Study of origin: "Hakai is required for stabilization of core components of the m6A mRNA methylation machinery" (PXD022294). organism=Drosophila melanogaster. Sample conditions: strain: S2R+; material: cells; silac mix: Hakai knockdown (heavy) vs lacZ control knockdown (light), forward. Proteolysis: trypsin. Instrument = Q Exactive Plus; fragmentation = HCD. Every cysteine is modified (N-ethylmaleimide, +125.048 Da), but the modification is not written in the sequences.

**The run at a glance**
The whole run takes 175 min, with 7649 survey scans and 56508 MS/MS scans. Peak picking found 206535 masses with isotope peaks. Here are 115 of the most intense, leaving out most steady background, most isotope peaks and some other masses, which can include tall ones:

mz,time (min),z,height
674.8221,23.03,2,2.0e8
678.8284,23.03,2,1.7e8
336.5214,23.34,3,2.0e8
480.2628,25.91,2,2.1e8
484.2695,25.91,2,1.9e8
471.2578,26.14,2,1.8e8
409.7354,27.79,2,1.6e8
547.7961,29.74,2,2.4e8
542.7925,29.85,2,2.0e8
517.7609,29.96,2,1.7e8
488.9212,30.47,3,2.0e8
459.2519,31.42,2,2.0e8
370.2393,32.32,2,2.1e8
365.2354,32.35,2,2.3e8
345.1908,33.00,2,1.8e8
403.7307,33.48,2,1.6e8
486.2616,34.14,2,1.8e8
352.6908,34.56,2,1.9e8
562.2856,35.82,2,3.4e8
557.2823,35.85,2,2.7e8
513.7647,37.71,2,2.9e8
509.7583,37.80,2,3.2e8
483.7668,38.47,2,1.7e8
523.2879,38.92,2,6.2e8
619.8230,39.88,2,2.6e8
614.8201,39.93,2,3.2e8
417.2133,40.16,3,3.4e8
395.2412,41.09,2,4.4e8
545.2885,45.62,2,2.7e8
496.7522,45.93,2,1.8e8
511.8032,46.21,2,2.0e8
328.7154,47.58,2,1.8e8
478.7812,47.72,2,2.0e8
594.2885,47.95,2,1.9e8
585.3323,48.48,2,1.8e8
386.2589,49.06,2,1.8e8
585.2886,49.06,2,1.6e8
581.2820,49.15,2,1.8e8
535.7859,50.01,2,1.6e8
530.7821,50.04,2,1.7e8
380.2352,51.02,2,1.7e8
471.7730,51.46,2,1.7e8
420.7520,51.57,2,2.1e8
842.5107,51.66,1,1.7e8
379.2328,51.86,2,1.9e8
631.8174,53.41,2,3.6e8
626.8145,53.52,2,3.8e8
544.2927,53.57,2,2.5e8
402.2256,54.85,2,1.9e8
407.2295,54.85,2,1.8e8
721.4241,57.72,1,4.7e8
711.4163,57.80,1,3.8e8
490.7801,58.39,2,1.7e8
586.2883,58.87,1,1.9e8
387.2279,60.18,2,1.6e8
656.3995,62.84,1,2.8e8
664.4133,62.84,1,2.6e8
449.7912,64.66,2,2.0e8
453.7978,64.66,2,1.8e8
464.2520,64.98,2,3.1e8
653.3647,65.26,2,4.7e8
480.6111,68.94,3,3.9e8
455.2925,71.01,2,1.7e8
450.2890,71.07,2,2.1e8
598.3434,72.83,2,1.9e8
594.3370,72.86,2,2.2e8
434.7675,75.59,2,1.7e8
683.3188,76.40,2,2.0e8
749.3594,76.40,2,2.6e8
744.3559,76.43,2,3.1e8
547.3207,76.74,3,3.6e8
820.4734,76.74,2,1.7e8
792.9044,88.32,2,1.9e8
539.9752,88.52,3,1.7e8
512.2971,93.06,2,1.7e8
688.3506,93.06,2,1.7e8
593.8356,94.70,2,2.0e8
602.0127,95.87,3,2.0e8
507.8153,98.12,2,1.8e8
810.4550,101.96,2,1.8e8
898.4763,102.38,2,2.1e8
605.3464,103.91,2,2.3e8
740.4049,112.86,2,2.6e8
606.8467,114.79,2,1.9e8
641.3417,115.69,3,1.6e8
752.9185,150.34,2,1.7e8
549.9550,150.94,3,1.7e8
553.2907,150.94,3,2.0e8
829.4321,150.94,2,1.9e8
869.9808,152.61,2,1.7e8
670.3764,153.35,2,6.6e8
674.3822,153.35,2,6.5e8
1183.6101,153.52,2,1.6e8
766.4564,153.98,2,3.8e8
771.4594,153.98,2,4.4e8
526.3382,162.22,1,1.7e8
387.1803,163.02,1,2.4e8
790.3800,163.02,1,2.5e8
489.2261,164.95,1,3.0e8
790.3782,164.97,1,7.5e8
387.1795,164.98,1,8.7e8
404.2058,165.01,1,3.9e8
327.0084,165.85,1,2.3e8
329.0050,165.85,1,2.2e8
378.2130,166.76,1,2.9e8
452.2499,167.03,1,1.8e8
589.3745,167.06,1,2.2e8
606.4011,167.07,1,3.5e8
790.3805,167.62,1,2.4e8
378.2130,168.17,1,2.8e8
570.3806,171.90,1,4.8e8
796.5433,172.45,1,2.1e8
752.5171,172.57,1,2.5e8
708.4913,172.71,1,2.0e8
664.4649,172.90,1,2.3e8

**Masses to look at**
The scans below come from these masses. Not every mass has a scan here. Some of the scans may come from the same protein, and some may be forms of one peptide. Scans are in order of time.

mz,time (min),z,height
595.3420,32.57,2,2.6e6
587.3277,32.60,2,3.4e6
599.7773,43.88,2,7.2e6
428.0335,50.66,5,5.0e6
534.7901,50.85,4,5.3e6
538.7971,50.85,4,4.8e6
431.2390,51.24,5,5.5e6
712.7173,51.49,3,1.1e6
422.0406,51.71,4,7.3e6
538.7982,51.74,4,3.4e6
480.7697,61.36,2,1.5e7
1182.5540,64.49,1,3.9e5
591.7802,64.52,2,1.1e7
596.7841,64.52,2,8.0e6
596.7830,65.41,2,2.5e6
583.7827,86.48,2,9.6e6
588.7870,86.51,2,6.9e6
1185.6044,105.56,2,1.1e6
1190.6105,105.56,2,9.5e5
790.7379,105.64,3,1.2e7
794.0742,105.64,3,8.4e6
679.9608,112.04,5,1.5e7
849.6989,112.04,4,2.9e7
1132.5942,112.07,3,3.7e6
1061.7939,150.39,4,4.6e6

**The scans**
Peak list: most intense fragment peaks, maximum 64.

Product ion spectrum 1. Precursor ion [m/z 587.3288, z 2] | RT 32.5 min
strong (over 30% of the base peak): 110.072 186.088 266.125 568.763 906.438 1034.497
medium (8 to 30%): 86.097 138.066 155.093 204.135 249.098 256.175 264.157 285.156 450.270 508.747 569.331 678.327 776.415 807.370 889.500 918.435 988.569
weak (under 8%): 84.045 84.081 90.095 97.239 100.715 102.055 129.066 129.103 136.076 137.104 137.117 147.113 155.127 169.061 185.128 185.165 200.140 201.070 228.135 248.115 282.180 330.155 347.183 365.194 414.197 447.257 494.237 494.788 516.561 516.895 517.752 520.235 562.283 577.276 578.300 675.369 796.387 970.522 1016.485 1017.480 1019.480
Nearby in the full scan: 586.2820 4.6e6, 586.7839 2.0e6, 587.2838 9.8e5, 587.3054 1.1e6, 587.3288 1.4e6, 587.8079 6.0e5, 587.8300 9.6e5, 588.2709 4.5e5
Best hit: GQVITIDKDGK
Assignment confidence: very high, 99%
Explained peaks: 147.113 y1, 204.135 y2, 447.257 y4, 562.283 y5, 675.369 y6, 776.415 y7, 889.500 y8, 988.569 y9, 494.788 y9^2+, 186.088 b2, 285.156 b3, 970.522 b9, 129.103 y1-H2O, 169.061 b2-NH3, 84.045 imm(Q-NH3), 84.081 imm(K-NH3), 86.097 imm(L/I)

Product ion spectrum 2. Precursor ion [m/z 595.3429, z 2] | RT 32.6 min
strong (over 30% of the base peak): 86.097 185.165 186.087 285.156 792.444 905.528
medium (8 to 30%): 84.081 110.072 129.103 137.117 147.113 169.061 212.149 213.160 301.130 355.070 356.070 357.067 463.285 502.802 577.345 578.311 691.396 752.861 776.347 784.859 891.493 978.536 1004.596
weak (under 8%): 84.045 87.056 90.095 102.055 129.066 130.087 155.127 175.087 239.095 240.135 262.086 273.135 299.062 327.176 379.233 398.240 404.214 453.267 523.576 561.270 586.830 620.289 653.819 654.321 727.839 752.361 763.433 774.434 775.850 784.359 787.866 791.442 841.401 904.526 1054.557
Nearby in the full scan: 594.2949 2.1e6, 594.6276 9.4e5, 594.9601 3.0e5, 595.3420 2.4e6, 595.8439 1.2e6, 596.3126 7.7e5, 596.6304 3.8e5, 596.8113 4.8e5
Relative to scan 1, this peptide measures about 16.03 Da heavier. The peaks in common include that scan's b2 and b3. Shifted by that mass: that scan's y4 to 463.285, y5 to 578.311, y6 to 691.396, y7 to 792.444, y8 to 905.528.
Best hit: GQVITIDK[+8.0142]DGK[+8.0142]
Assignment confidence: very high, 99%
Explained peaks: 155.127 y1, 212.149 y2, 327.176 y3, 463.285 y4, 578.311 y5, 691.396 y6, 792.444 y7, 905.528 y8, 453.267 y8^2+, 1004.596 y9, 502.802 y9^2+, 186.087 b2, 285.156 b3, 398.240 b4, 978.536 b9, 137.117 y1-H2O, 774.434 y7-H2O, 169.061 b2-NH3, 586.830 parent-NH3^2+, 185.165 internal-VI-CO, 213.160 internal-VI, 84.045 imm(Q-NH3), 86.097 imm(L/I)

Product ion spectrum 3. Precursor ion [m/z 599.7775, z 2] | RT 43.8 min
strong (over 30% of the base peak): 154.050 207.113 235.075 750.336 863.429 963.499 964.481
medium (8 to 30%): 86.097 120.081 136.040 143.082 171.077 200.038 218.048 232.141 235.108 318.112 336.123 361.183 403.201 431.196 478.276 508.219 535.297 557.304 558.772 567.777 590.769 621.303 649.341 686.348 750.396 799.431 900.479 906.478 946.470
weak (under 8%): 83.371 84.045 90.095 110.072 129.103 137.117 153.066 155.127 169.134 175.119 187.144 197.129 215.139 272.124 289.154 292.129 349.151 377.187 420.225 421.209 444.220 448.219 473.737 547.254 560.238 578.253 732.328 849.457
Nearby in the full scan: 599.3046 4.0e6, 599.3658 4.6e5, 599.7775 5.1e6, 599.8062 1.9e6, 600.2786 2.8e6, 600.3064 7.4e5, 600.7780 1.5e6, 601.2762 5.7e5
Best hit: SM[+15.9949]TIEIM[+15.9949]EGR
Assignment confidence: very high, 99%
Explained peaks: 175.119 y1, 232.141 y2, 361.183 y3, 508.219 y4, 621.303 y5, 863.429 y7, 964.481 y8, 235.075 b2, 336.123 b3, 578.253 b5, 444.220 y4-CH4SO, 557.304 y5-CH4SO, 686.348 y6-CH4SO, 732.328 y6-H2O, 799.431 y7-CH4SO, 900.479 y8-CH4SO, 946.470 y8-H2O, 473.737 y8-H2O^2+, 547.254 y9-H2O^2+, 171.077 b2-CH4SO, 272.124 b3-CH4SO, 318.112 b3-H2O, 431.196 b4-H2O, 560.238 b5-H2O, 567.777 parent-CH4SO^2+, 590.769 parent-H2O^2+, 187.144 internal-TI-CO, 197.129 internal-TI-H2O, 215.139 internal-TI, 84.045 imm(E-H2O), 86.097 imm(L/I)

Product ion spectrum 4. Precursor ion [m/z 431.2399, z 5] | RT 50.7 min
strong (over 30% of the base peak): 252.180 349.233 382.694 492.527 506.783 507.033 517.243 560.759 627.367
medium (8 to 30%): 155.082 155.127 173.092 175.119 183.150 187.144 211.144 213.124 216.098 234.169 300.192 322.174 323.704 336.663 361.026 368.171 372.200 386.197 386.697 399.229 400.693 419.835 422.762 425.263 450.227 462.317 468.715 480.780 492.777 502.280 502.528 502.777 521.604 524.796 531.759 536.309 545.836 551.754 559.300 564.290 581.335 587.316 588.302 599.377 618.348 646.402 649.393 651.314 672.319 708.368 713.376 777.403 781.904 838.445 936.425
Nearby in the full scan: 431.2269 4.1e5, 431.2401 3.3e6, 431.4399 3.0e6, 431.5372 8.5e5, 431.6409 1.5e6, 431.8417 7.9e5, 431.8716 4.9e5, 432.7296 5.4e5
Best hit: GAGPEK[+8.0142]DHVYLQLHHLPPK[+8.0142]
Assignment confidence: very high, 99%
Explained peaks: 155.127 y1, 252.180 y2, 349.233 y3, 175.119 y3^2+, 462.317 y4, 599.377 y5, 300.192 y5^2+, 425.263 y7^2+, 545.836 y9^2+, 627.367 y10^2+, 419.835 y18^5+, 400.693 b8^2+, 450.227 b9^2+, 531.759 b10^2+, 588.302 b11^2+, 777.403 b14^2+, 564.290 b15^3+, 234.169 y2-H2O, 480.780 y8-NH3^2+

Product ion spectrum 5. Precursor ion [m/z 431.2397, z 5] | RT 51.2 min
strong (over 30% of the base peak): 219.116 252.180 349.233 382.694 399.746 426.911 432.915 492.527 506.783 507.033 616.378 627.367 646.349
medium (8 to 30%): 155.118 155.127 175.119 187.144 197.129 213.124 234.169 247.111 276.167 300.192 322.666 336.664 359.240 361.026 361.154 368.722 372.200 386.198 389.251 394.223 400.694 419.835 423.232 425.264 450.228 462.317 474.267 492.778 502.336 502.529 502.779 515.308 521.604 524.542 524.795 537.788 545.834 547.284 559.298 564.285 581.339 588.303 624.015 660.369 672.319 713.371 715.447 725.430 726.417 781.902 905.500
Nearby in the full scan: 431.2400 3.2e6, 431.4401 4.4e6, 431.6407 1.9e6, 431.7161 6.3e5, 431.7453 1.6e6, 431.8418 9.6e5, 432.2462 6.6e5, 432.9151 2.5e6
Same precursor as scan 4 and at about the same time. Recurring here: that scan's y3, y3^2+, y4, y5^2+, y7^2+, y9^2+, y10^2+ and y18^5+.
Best hit: GAGPEK[+8.0142]DHVYLQLHHLPPK[+8.0142]
Assignment confidence: very high, 99%
Explained peaks: 155.127 y1, 252.180 y2, 349.233 y3, 175.119 y3^2+, 462.317 y4, 300.192 y5^2+, 368.722 y6^2+, 425.264 y7^2+, 545.834 y9^2+, 627.367 y10^2+, 624.015 y15^3+, 394.223 y16^5+, 419.835 y18^5+, 400.694 b8^2+, 450.228 b9^2+, 588.303 b11^2+, 564.285 b15^3+, 234.169 y2-H2O

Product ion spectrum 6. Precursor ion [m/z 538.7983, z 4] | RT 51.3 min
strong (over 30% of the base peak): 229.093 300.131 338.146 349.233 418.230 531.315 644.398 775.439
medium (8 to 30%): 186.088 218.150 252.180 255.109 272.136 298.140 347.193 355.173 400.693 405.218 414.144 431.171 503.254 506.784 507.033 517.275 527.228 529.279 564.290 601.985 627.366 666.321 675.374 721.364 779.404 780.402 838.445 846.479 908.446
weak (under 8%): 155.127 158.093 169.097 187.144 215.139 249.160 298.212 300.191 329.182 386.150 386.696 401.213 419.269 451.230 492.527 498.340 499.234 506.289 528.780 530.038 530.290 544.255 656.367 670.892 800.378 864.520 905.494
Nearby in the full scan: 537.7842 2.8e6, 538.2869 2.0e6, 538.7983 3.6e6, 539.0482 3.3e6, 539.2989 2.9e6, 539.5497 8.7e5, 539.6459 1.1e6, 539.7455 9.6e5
The same neutral mass as scan 4, in a different charge state. The peaks in common include that scan's b8^2+, b15^3+, y1, y2, y3, y5^2+ and y10^2+.
Best hit: GAGPEK[+8.0142]DHVYLQLHHLPPK[+8.0142]
Assignment confidence: very high, 99%
Explained peaks: 155.127 y1, 252.180 y2, 349.233 y3, 300.191 y5^2+, 627.366 y10^2+, 656.367 y16^3+, 492.527 y16^4+, 675.374 y17^3+, 506.784 y17^4+, 186.088 b3, 800.378 b8, 400.693 b8^2+, 564.290 b15^3+, 601.985 b16^3+, 158.093 a3, 507.033 y17^4+ isotope

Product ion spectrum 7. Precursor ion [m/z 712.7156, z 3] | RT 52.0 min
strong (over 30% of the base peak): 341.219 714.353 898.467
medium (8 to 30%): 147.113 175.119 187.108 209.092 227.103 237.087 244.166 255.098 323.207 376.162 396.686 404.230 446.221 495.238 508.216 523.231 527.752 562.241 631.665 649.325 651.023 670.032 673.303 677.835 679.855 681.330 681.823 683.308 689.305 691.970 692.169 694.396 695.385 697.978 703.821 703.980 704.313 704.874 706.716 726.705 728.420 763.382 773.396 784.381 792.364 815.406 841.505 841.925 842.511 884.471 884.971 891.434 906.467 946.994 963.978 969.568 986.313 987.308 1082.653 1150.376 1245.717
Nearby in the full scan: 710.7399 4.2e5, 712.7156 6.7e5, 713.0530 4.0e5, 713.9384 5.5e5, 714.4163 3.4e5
Best hit: GAGPEKDHVYLQLHHLPPK
Assignment confidence: very high, 99%
Explained peaks: 147.113 y1, 244.166 y2, 341.219 y3, 728.420 y6, 841.505 y7, 969.568 y8, 1082.653 y9, 1245.717 y10, 651.023 y16^3+, 670.032 y17^3+, 792.364 b8, 396.686 b8^2+, 891.434 b9, 446.221 b9^2+, 527.752 b10^2+, 773.396 b14^2+, 841.925 b15^2+, 898.467 b16^2+, 946.994 b17^2+, 323.207 y3-H2O, 706.716 parent-H2O^3+

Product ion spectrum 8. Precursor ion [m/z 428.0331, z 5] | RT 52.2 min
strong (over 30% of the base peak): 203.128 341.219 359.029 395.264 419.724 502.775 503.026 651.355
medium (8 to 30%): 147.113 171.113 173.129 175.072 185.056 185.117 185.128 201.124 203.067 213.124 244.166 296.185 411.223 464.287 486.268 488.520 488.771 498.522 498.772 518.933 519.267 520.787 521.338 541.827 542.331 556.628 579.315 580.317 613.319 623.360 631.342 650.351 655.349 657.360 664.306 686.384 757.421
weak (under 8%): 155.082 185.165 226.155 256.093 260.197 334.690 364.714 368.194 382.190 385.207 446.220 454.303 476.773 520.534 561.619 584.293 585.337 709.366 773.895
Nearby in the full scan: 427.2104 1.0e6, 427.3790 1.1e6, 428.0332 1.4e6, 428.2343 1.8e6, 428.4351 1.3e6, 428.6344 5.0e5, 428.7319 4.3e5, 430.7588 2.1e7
Same neutral mass as scan 7, in a different charge state and at about the same time. Shared peaks include that scan's b9^2+, y1, y2 and y3.
Best hit: GAGPEKDHVYLQLHHLPPK
Assignment confidence: very high, 99%
Explained peaks: 147.113 y1, 244.166 y2, 341.219 y3, 171.113 y3^2+, 454.303 y4, 296.185 y5^2+, 364.714 y6^2+, 541.827 y9^2+, 623.360 y10^2+, 446.220 b9^2+, 584.293 b11^2+, 561.619 b15^3+, 226.155 y2-H2O, 476.773 y8-NH3^2+

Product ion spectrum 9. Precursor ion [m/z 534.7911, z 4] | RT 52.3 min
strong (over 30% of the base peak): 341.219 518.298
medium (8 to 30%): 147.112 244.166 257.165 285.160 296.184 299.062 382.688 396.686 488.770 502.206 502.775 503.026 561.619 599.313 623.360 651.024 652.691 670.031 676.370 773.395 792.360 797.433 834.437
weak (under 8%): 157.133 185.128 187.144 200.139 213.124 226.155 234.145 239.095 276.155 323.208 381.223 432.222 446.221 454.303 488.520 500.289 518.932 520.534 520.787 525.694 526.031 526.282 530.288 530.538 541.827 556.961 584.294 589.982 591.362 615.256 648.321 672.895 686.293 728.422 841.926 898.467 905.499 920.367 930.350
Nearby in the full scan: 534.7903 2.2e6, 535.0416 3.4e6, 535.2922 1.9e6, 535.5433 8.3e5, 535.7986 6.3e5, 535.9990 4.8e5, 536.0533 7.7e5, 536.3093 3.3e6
Same neutral mass as scan 8, at another charge and at about the same time. Shared peaks include scan 8's b15^3+, y1, y2, y3, y4, y5^2+, y9^2+ and y10^2+.
Best hit: GAGPEKDHVYLQLHHLPPK
Assignment confidence: very high, 99%
Explained peaks: 147.112 y1, 244.166 y2, 341.219 y3, 454.303 y4, 591.362 y5, 296.184 y5^2+, 728.422 y6, 541.827 y9^2+, 623.360 y10^2+, 672.895 y11^2+, 651.024 y16^3+, 488.520 y16^4+, 670.031 y17^3+, 502.775 y17^4+, 520.534 y18^4+, 792.360 b8, 396.686 b8^2+, 446.221 b9^2+, 584.294 b11^2+, 648.321 b12^2+, 773.395 b14^2+, 841.926 b15^2+, 561.619 b15^3+, 898.467 b16^2+, 599.313 b16^3+, 226.155 y2-H2O, 323.208 y3-H2O, 530.288 parent-H2O^4+, 530.538 parent-NH3^4+, 518.298 internal-YLQL, 488.770 y16^4+ isotope, 503.026 y17^4+ isotope, 520.787 y18^4+ isotope

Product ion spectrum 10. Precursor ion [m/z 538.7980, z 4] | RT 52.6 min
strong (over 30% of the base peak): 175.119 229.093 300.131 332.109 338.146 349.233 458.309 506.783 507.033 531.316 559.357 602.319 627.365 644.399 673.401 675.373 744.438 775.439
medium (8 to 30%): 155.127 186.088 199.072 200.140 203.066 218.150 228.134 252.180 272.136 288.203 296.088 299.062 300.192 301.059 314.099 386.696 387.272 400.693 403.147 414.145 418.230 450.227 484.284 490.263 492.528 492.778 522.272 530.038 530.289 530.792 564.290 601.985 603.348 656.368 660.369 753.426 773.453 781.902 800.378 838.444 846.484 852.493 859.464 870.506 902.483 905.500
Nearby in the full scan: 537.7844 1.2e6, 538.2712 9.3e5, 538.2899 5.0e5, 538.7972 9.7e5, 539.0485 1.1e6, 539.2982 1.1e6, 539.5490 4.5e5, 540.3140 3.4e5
Same neutral mass as scan 4, at another charge, but 2 min later. The peaks in common include scan 4's b9^2+, b15^3+, y1, y2, y3, y3^2+, y5^2+ and y10^2+.
Best hit: GAGPEK[+8.0142]DHVYLQLHHLPPK[+8.0142]
Assignment confidence: very high, 99%
Explained peaks: 155.127 y1, 252.180 y2, 349.233 y3, 175.119 y3^2+, 300.192 y5^2+, 627.365 y10^2+, 656.368 y16^3+, 492.528 y16^4+, 675.373 y17^3+, 506.783 y17^4+, 186.088 b3, 800.378 b8, 400.693 b8^2+, 450.227 b9^2+, 564.290 b15^3+, 601.985 b16^3+, 492.778 y16^4+ isotope, 507.033 y17^4+ isotope, 602.319 b16^3+ isotope

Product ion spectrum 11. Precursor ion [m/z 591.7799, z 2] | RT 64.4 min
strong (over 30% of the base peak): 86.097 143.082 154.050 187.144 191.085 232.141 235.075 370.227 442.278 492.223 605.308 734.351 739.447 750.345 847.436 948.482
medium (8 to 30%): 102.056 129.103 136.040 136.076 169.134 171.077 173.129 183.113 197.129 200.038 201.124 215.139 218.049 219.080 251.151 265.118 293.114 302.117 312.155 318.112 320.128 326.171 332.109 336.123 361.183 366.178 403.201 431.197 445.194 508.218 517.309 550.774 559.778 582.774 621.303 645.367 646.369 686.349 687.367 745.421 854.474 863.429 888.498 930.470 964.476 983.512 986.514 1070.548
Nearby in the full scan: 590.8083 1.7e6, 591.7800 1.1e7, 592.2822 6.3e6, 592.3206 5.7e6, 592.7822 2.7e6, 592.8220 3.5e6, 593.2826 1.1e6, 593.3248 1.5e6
Against scan 3, the neutral mass is about 16.00 Da lighter. The peaks in common include that scan's b2, b3, y2 and y3. Moved by the same mass: scan 3's y4 to 492.223, y5 to 605.308, y7 to 847.436, y8 to 948.482.
Best hit: SM[+15.9949]TIEIMEGR
Assignment confidence: very high, 99%
Explained peaks: 232.141 y2, 361.183 y3, 492.223 y4, 605.308 y5, 734.351 y6, 847.436 y7, 948.482 y8, 235.075 b2, 336.123 b3, 930.470 y8-H2O, 171.077 b2-CH4SO, 318.112 b3-H2O, 431.197 b4-H2O, 559.778 parent-CH4SO^2+, 582.774 parent-H2O^2+, 86.097 imm(L/I), 102.056 imm(E)
Probable second peptide in the scan: ISEDPSLPVAR (2+), giving 201.124 b2, 442.278 y4, 445.194 b4, 739.447 y7, 854.474 y8, 983.512 y9, 1070.548 y10

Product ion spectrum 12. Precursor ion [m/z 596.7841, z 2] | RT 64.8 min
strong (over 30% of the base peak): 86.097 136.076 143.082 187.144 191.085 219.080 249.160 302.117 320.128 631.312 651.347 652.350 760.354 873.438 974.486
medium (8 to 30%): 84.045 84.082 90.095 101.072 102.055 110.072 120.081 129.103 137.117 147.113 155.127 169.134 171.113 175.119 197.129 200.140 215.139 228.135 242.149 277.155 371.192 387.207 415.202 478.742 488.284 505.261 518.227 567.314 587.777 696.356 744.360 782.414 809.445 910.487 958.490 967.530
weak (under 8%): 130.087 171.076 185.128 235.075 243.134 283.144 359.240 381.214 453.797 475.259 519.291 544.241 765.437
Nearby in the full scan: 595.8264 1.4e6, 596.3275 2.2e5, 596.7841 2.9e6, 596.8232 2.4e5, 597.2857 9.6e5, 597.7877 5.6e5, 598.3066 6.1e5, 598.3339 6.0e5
Best hit: SMTIEIM[+15.9949]EGR[+10.0083]
Assignment confidence: very high, 99%
Explained peaks: 185.128 y1, 242.149 y2, 371.192 y3, 518.227 y4, 631.312 y5, 760.354 y6, 873.438 y7, 974.486 y8, 219.080 b2, 320.128 b3, 567.314 y5-CH4SO, 696.356 y6-CH4SO, 809.445 y7-CH4SO, 910.487 y8-CH4SO, 478.742 y8-H2O^2+, 302.117 b3-H2O, 415.202 b4-H2O, 544.241 b5-H2O, 191.085 a2, 587.777 parent-H2O^2+, 187.144 internal-TI-CO, 197.129 internal-TI-H2O, 215.139 internal-TI, 243.134 internal-IE, 84.045 imm(E-H2O), 86.097 imm(L/I), 102.055 imm(E)

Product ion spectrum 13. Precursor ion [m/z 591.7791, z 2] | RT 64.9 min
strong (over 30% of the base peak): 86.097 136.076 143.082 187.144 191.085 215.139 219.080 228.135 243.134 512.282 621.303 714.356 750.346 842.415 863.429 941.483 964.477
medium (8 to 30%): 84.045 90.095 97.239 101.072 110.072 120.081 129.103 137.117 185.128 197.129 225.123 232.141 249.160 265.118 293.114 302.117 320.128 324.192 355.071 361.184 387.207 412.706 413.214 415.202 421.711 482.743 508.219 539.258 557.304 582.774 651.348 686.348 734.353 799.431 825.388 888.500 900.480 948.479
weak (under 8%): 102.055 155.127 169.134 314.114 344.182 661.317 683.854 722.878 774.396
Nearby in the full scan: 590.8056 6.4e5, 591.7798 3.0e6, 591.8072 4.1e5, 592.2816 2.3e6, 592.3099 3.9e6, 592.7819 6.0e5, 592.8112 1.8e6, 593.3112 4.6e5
Against scan 3, the neutral mass is about 16.00 Da lighter. Recurring here: scan 3's y2, y3, y4, y5, y7 and y8. Moved by the same mass: that scan's b2 to 219.080, b3 to 320.128.
Best hit: SMTIEIM[+15.9949]EGR
Assignment confidence: very high, 99%
Explained peaks: 232.141 y2, 361.184 y3, 508.219 y4, 621.303 y5, 750.346 y6, 863.429 y7, 964.477 y8, 482.743 y8^2+, 219.080 b2, 320.128 b3, 557.304 y5-CH4SO, 686.348 y6-CH4SO, 799.431 y7-CH4SO, 900.480 y8-CH4SO, 539.258 y9-H2O^2+, 302.117 b3-H2O, 415.202 b4-H2O, 191.085 a2, 582.774 parent-H2O^2+, 344.182 internal-TIE, 84.045 imm(E-H2O), 86.097 imm(L/I), 102.055 imm(E)

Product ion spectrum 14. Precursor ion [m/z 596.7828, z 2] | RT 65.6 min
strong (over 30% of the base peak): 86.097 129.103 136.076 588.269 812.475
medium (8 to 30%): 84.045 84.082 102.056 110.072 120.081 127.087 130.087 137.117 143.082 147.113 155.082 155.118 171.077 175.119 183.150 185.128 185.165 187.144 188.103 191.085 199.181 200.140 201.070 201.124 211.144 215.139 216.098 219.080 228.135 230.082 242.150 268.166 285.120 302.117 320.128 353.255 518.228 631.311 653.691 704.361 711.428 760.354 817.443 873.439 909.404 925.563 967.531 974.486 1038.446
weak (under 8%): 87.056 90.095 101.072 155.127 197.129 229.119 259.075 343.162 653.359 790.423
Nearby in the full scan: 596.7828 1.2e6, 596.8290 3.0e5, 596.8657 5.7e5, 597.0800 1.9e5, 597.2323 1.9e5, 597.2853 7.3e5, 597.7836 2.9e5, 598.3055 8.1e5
The same precursor as scan 12. The peaks in common include that scan's b3, y1, y2, y4, y5, y6, y7 and y8.
Best hit: SMTIEIM[+15.9949]EGR[+10.0083]
Assignment confidence: very high, 99%
Explained peaks: 185.128 y1, 242.150 y2, 518.228 y4, 631.311 y5, 760.354 y6, 873.439 y7, 974.486 y8, 219.080 b2, 320.128 b3, 201.070 b2-H2O, 302.117 b3-H2O, 191.085 a2, 588.269 parent-NH3^2+, 84.045 imm(E-H2O), 86.097 imm(L/I), 102.056 imm(E)

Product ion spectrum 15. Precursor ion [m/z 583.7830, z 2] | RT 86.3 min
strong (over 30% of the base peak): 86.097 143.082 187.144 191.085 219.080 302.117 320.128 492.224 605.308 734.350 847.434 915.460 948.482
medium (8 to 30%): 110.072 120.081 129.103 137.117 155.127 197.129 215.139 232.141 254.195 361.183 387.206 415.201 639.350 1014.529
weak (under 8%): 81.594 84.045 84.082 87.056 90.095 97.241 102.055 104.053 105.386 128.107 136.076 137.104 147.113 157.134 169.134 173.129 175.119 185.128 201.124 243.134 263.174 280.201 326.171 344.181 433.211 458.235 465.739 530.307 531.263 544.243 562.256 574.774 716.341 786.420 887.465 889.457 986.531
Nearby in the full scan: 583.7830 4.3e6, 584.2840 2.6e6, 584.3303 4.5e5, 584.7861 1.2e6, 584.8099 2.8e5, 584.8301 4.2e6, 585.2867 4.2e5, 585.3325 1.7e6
Compared with scan 13, this peptide measures about 15.99 Da lighter. The peaks in common include that scan's b2, b3, y2 and y3. Shifted by that mass: scan 13's y4 to 492.224, y5 to 605.308, y6 to 734.350, y7 to 847.434, y8 to 948.482.
Best hit: SMTIEIMEGR
Assignment confidence: very high, 99%
Explained peaks: 175.119 y1, 232.141 y2, 361.183 y3, 492.224 y4, 605.308 y5, 734.350 y6, 847.434 y7, 948.482 y8, 219.080 b2, 320.128 b3, 433.211 b4, 562.256 b5, 716.341 y6-H2O, 465.739 y8-H2O^2+, 531.263 y9-H2O^2+, 302.117 b3-H2O, 415.201 b4-H2O, 544.243 b5-H2O, 191.085 a2, 574.774 parent-H2O^2+, 187.144 internal-TI-CO, 197.129 internal-TI-H2O, 215.139 internal-TI, 243.134 internal-IE, 326.171 internal-TIE-H2O, 344.181 internal-TIE, 84.045 imm(E-H2O), 86.097 imm(L/I), 102.055 imm(E), 104.053 imm(M)

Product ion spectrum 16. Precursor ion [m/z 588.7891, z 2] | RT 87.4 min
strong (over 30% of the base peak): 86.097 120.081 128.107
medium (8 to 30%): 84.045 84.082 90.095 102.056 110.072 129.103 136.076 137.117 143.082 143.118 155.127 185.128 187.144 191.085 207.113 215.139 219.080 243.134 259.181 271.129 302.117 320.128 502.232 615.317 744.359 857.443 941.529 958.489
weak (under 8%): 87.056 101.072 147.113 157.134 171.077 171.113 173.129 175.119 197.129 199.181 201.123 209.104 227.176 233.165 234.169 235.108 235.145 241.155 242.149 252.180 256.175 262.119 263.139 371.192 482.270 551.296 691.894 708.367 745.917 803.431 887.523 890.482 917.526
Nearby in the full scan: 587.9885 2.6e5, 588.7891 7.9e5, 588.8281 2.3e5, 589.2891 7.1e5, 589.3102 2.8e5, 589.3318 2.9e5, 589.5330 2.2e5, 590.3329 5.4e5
Compared with scan 15, this peptide measures about 10.01 Da heavier. Shared peaks include scan 15's b2 and b3. Moved by the same mass: scan 15's y1 to 185.128, y2 to 242.149, y3 to 371.192, y4 to 502.232, y5 to 615.317.
Best hit: SMTIEIMEGR[+10.0083]
Assignment confidence: very high, 99%
Explained peaks: 185.128 y1, 242.149 y2, 371.192 y3, 502.232 y4, 615.317 y5, 744.359 y6, 857.443 y7, 958.489 y8, 219.080 b2, 320.128 b3, 302.117 b3-H2O, 191.085 a2, 84.045 imm(E-H2O), 86.097 imm(L/I), 102.056 imm(E)

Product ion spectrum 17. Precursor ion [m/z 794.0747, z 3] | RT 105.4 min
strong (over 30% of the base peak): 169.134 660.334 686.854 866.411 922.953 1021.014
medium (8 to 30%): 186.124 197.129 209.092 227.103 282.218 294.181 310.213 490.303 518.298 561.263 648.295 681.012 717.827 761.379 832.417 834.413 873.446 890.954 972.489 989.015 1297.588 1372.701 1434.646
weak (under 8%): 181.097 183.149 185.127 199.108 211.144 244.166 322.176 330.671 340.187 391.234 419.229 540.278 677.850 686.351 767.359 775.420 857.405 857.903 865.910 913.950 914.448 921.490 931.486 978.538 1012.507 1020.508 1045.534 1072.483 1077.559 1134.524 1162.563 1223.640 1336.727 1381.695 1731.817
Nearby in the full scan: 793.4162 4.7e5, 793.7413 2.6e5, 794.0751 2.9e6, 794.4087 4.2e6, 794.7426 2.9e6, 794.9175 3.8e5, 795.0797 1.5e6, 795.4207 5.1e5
Best hit: EPIPVLPTVHYNM[+15.9949]GGVPTNYR[+10.0083]
Assignment confidence: very high, 99%
Explained peaks: 185.127 y1, 660.334 y5, 330.671 y5^2+, 873.446 y8, 1134.524 y10, 1297.588 y11, 1434.646 y12, 717.827 y12^2+, 767.359 y13^2+, 1731.817 y15, 866.411 y15^2+, 922.953 y16^2+, 972.489 y17^2+, 1021.014 y18^2+, 681.012 y18^3+, 1077.559 y19^2+, 227.103 b2, 340.187 b3, 834.413 y15-CH4SO^2+, 857.405 y15-H2O^2+, 857.903 y15-NH3^2+, 890.954 y16-CH4SO^2+, 913.950 y16-H2O^2+, 914.448 y16-NH3^2+, 989.015 y18-CH4SO^2+, 1012.507 y18-NH3^2+, 209.092 b2-H2O, 322.176 b3-H2O, 419.229 b4-H2O, 518.298 b5-H2O, 199.108 a2, 169.134 internal-PV-CO, 183.149 internal-PI-CO, 197.129 internal-PV, 211.144 internal-PI, 310.213 internal-IPV

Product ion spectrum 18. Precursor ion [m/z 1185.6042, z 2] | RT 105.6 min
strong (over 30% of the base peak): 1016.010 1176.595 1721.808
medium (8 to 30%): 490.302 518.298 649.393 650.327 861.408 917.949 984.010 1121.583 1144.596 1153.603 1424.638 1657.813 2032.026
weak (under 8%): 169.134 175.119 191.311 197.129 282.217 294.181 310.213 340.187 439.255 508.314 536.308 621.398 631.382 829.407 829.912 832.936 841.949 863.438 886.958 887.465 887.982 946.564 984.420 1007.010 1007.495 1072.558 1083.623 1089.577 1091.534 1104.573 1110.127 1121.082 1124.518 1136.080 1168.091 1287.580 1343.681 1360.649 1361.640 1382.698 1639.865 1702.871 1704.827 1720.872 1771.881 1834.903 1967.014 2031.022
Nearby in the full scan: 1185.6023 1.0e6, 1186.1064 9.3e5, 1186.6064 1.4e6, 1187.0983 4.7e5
Compared with scan 17, this peptide measures about 10.01 Da lighter. The peaks in common include scan 17's b3. Shifted by that mass: scan 17's y1 to 175.119, y5 to 650.327, y8 to 863.438, y10 to 1124.518, y11 to 1287.580.
Best hit: EPIPVLPTVHYNM[+15.9949]GGVPTNYR
Assignment confidence: very high, 99%
Explained peaks: 175.119 y1, 650.327 y5, 863.438 y8, 1124.518 y10, 1287.580 y11, 1424.638 y12, 1721.808 y15, 861.408 y15^2+, 1834.903 y16, 917.949 y16^2+, 2031.022 y18, 1016.010 y18^2+, 1072.558 y19^2+, 1121.082 y20^2+, 340.187 b3, 536.308 b5, 649.393 b6, 946.564 b9, 1083.623 b10, 1720.872 b16, 1360.649 y12-CH4SO, 1657.813 y15-CH4SO, 829.407 y15-CH4SO^2+, 1967.014 y18-CH4SO, 984.010 y18-CH4SO^2+, 1007.010 y18-H2O^2+, 1007.495 y18-NH3^2+, 518.298 b5-H2O, 631.382 b6-H2O, 1702.871 b16-H2O, 508.314 a5, 621.398 a6, 1153.603 parent-CH4SO^2+, 1176.595 parent-H2O^2+, 169.134 internal-PV-CO, 197.129 internal-PV, 310.213 internal-IPV, 829.912 y15-CH4SO^2+ isotope, 1121.583 y20^2+ isotope, 2032.026 y18 isotope

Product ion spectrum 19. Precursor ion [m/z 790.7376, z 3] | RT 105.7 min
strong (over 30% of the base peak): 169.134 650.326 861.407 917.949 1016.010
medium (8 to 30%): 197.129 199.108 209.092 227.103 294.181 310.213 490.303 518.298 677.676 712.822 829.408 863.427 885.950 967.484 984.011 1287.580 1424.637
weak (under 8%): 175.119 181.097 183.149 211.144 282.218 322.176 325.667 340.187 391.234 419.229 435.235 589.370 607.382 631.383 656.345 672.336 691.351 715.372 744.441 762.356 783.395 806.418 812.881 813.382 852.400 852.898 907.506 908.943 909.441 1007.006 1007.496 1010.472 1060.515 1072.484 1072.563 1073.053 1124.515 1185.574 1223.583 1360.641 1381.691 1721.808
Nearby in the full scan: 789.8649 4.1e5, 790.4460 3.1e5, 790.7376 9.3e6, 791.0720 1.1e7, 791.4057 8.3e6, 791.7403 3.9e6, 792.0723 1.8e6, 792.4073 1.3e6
The same neutral mass as scan 18, in a different charge state and at about the same time. Recurring here: scan 18's y5, y10, y11, y12, y15, y15^2+, y16^2+ and y18^2+.
Best hit: EPIPVLPTVHYNM[+15.9949]GGVPTNYR
Assignment confidence: very high, 99%
Explained peaks: 175.119 y1, 650.326 y5, 325.667 y5^2+, 806.418 y7, 1010.472 y9, 1124.515 y10, 1287.580 y11, 1424.637 y12, 712.822 y12^2+, 762.356 y13^2+, 812.881 y14^2+, 1721.808 y15, 861.407 y15^2+, 917.949 y16^2+, 967.484 y17^2+, 1016.010 y18^2+, 677.676 y18^3+, 715.372 y19^3+, 227.103 b2, 340.187 b3, 1060.515 y10-CH4SO, 1223.583 y11-CH4SO, 1360.641 y12-CH4SO, 829.408 y15-CH4SO^2+, 852.400 y15-H2O^2+, 852.898 y15-NH3^2+, 885.950 y16-CH4SO^2+, 908.943 y16-H2O^2+, 909.441 y16-NH3^2+, 984.011 y18-CH4SO^2+, 1007.006 y18-H2O^2+, 1007.496 y18-NH3^2+, 209.092 b2-H2O, 322.176 b3-H2O, 419.229 b4-H2O, 518.298 b5-H2O, 631.383 b6-H2O, 199.108 a2, 169.134 internal-PV-CO, 183.149 internal-PI-CO, 197.129 internal-PV, 211.144 internal-PI, 310.213 internal-IPV, 435.235 internal-PTVH, 607.382 internal-PVLPTV, 813.382 y14^2+ isotope

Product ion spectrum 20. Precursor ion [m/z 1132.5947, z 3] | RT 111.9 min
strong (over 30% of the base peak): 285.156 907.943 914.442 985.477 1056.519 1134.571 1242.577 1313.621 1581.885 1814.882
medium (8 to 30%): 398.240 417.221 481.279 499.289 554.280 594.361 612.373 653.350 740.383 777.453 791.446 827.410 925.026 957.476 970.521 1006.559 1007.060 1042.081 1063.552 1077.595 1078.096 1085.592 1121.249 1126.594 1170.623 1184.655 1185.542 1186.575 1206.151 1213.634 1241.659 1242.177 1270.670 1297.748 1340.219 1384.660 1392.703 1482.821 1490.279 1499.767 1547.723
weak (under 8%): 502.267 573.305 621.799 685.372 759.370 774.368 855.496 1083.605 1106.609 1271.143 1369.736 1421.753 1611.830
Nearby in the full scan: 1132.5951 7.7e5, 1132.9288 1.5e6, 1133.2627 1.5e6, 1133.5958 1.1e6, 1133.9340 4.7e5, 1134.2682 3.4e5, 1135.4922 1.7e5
Best hit: GQVITIDKDGKDVIVPGLYAAGEAASSSVHGANR
Assignment confidence: very high, 99%
Explained peaks: 417.221 y4, 554.280 y5, 653.350 y6, 740.383 y7, 827.410 y8, 914.442 y9, 985.477 y10, 1056.519 y11, 1242.577 y13, 621.799 y13^2+, 1313.621 y14, 1384.660 y15, 1547.723 y16, 774.368 y16^2+, 1814.882 y19, 907.943 y19^2+, 957.476 y20^2+, 1063.552 y22^2+, 1213.634 y25^2+, 1271.143 y26^2+, 1392.703 y28^2+, 1499.767 y30^2+, 285.156 b3, 398.240 b4, 499.289 b5, 612.373 b6, 855.496 b8, 970.521 b9, 1270.670 b12, 1369.736 b13, 685.372 b13^2+, 1482.821 b14, 1581.885 b15, 791.446 b15^2+, 925.026 b18^2+, 1006.559 b19^2+, 1042.081 b20^2+, 1077.595 b21^2+, 1170.623 b23^2+, 1206.151 b24^2+, 1241.659 b25^2+, 1421.753 b29^2+, 1490.279 b30^2+, 481.279 b5-H2O, 594.361 b6-H2O, 1126.594 parent-H2O^3+, 502.267 internal-PGLYA, 573.305 internal-PGLYAA, 1007.060 b19^2+ isotope, 1078.096 b21^2+ isotope

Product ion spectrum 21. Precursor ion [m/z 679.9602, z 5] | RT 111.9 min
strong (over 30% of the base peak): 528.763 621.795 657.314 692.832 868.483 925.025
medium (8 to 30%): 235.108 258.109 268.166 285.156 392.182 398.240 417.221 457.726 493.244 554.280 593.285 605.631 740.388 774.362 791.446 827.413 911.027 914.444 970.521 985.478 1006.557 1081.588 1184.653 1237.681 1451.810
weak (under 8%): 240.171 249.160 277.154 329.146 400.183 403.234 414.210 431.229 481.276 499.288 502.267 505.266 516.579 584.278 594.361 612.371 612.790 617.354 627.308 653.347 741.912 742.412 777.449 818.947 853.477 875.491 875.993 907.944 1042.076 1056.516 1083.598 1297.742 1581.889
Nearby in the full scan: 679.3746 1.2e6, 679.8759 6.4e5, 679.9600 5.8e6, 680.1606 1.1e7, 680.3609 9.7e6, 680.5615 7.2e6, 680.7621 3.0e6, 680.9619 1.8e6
The same neutral mass as scan 20, in a different charge state and at about the same time. The peaks in common include that scan's y6, y8, y9, y10, y11, y13^2+, y16^2+ and y19^2+.
Best hit: GQVITIDKDGKDVIVPGLYAAGEAASSSVHGANR
Assignment confidence: very high, 99%
Explained peaks: 417.221 y4, 554.280 y5, 653.347 y6, 827.413 y8, 414.210 y8^2+, 914.444 y9, 457.726 y9^2+, 985.478 y10, 493.244 y10^2+, 1056.516 y11, 528.763 y11^2+, 593.285 y12^2+, 621.795 y13^2+, 657.314 y14^2+, 692.832 y15^2+, 774.362 y16^2+, 516.579 y16^3+, 907.944 y19^2+, 605.631 y19^3+, 285.156 b3, 398.240 b4, 499.288 b5, 612.371 b6, 970.521 b9, 741.912 b14^2+, 1581.889 b15, 791.446 b15^2+, 868.483 b17^2+, 925.025 b18^2+, 1006.557 b19^2+, 1042.076 b20^2+, 584.278 y12-H2O^2+, 612.790 y13-H2O^2+, 481.276 b5-H2O, 594.361 b6-H2O, 505.266 b10-H2O^2+, 235.108 internal-YA, 249.160 internal-LY-CO, 258.109 internal-AGE, 268.166 internal-PGL, 277.154 internal-LY, 329.146 internal-AAGE, 431.229 internal-PGLY, 502.267 internal-PGLYA, 742.412 b14^2+ isotope

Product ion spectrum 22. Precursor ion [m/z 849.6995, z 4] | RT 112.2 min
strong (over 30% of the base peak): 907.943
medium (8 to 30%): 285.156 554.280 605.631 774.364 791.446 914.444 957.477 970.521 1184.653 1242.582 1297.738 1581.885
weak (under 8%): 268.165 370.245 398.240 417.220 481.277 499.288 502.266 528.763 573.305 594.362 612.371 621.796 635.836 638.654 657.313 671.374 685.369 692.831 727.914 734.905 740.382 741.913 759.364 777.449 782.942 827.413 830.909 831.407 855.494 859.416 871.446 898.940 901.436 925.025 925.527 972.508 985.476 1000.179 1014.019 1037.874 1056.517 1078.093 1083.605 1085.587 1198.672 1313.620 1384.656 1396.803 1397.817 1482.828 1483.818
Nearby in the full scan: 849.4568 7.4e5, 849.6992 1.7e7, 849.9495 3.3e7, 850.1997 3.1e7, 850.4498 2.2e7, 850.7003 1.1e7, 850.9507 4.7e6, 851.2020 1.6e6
The same neutral mass as scan 21, in a different charge state and at about the same time. Recurring here: that scan's y11, y11^2+, y13^2+, y14^2+, y15^2+, y16^2+, y19^2+ and y19^3+.
Best hit: GQVITIDKDGKDVIVPGLYAAGEAASSSVHGANR
Assignment confidence: very high, 99%
Explained peaks: 417.220 y4, 554.280 y5, 740.382 y7, 827.413 y8, 914.444 y9, 985.476 y10, 1056.517 y11, 528.763 y11^2+, 1242.582 y13, 621.796 y13^2+, 1313.620 y14, 657.313 y14^2+, 1384.656 y15, 692.831 y15^2+, 774.364 y16^2+, 830.909 y17^2+, 859.416 y18^2+, 907.943 y19^2+, 605.631 y19^3+, 957.477 y20^2+, 638.654 y20^3+, 1014.019 y21^2+, 1000.179 y30^3+, 1037.874 y31^3+, 285.156 b3, 398.240 b4, 499.288 b5, 612.371 b6, 855.494 b8, 970.521 b9, 635.836 b12^2+, 685.369 b13^2+, 1482.828 b14, 741.913 b14^2+, 1581.885 b15, 791.446 b15^2+, 925.025 b18^2+, 671.374 b19^3+, 898.940 y19-H2O^2+, 481.277 b5-H2O, 594.362 b6-H2O, 370.245 a4, 268.165 internal-PGL, 502.266 internal-PGLYA, 573.305 internal-PGLYAA, 831.407 y17^2+ isotope, 925.527 b18^2+ isotope

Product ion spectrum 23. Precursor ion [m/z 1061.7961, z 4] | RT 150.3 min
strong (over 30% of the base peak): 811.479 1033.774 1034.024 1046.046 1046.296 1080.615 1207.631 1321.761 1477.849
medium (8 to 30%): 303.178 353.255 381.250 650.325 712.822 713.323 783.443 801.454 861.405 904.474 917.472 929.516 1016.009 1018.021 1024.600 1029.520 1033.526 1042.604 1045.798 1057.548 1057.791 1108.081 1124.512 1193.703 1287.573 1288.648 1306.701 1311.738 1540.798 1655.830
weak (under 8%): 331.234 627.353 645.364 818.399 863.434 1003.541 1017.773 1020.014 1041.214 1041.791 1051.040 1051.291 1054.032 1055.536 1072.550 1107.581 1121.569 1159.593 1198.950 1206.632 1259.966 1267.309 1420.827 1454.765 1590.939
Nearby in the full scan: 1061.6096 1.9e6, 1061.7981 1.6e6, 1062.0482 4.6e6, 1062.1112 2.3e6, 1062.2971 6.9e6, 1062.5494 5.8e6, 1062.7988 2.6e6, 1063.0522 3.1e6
Against scan 18, this peptide measures about 1873.96 Da heavier. The peaks in common include that scan's y5, y8, y10, y11, y15^2+, y18^2+ and y19^2+.
Best hit: LPGISETAM[+15.9949]IFAGVDVTREPIPVLPTVHYNM[+15.9949]GGVPTNYR
Assignment confidence: high, 90%
Explained peaks: 650.325 y5, 863.434 y8, 1124.512 y10, 1287.573 y11, 712.822 y12^2+, 861.405 y15^2+, 1016.009 y18^2+, 1072.550 y19^2+, 1288.648 y35^3+, 1033.526 y38^4+, 381.250 b4, 1029.520 b10, 1051.040 b20^2+, 1107.581 b21^2+, 1198.950 b34^3+, 353.255 a4, 1045.798 parent-CH4SO^4+, 1057.548 parent-NH3^4+, 713.323 y12^2+ isotope, 1033.774 y38^4+ isotope, 1034.024 y38^4+ 2nd isotope, 1046.046 parent-CH4SO^4+ isotope, 1046.296 parent-CH4SO^4+ 2nd isotope, 1057.791 parent-NH3^4+ isotope, 1108.081 b21^2+ isotope

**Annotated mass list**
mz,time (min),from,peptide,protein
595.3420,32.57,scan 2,GQVITIDK[+8.0142]DGK[+8.0142],SdhA
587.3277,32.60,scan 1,GQVITIDKDGK,SdhA
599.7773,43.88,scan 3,SM[+15.9949]TIEIM[+15.9949]EGR,SdhA
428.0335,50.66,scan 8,GAGPEKDHVYLQLHHLPPK,SdhA
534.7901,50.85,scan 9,GAGPEKDHVYLQLHHLPPK,SdhA
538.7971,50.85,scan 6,GAGPEK[+8.0142]DHVYLQLHHLPPK[+8.0142],SdhA
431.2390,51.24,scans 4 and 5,GAGPEK[+8.0142]DHVYLQLHHLPPK[+8.0142],SdhA
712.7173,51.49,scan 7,GAGPEKDHVYLQLHHLPPK,SdhA
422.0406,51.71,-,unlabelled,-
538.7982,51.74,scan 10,GAGPEK[+8.0142]DHVYLQLHHLPPK[+8.0142],SdhA
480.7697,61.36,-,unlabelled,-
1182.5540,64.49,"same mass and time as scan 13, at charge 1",SMTIEIM[+15.9949]EGR,SdhA
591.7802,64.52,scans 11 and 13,SM[+15.9949]TIEIMEGR,SdhA
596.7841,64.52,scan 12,SMTIEIM[+15.9949]EGR[+10.0083],SdhA
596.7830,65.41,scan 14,SMTIEIM[+15.9949]EGR[+10.0083],SdhA
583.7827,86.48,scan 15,SMTIEIMEGR,SdhA
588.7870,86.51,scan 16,SMTIEIMEGR[+10.0083],SdhA
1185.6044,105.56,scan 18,EPIPVLPTVHYNM[+15.9949]GGVPTNYR,SdhA
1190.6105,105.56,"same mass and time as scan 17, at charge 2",EPIPVLPTVHYNM[+15.9949]GGVPTNYR[+10.0083],SdhA
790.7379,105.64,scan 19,EPIPVLPTVHYNM[+15.9949]GGVPTNYR,SdhA
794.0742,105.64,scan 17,EPIPVLPTVHYNM[+15.9949]GGVPTNYR[+10.0083],SdhA
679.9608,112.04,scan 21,GQVITIDKDGKDVIVPGLYAAGEAASSSVHGANR,SdhA
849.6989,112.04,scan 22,GQVITIDKDGKDVIVPGLYAAGEAASSSVHGANR,SdhA
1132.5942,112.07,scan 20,GQVITIDKDGKDVIVPGLYAAGEAASSSVHGANR,SdhA
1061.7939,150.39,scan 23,LPGISETAM[+15.9949]IFAGVDVTREPIPVLPTVHYNM[+15.9949]GGVPTNYR,SdhA

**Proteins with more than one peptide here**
- Scans 1, 2, 3, 4, 5, 6, 7, 8, 9, 10, 11, 12, 13, 14, 15, 16, 17, 18, 19, 20, 21, 22 and 23: 6 peptides of Succinate dehydrogenase [ubiquinone] flavoprotein subunit, mitochondrial (SdhA, Q94523). These scans cover residues 343-371 and 377-449 of its 661 residues.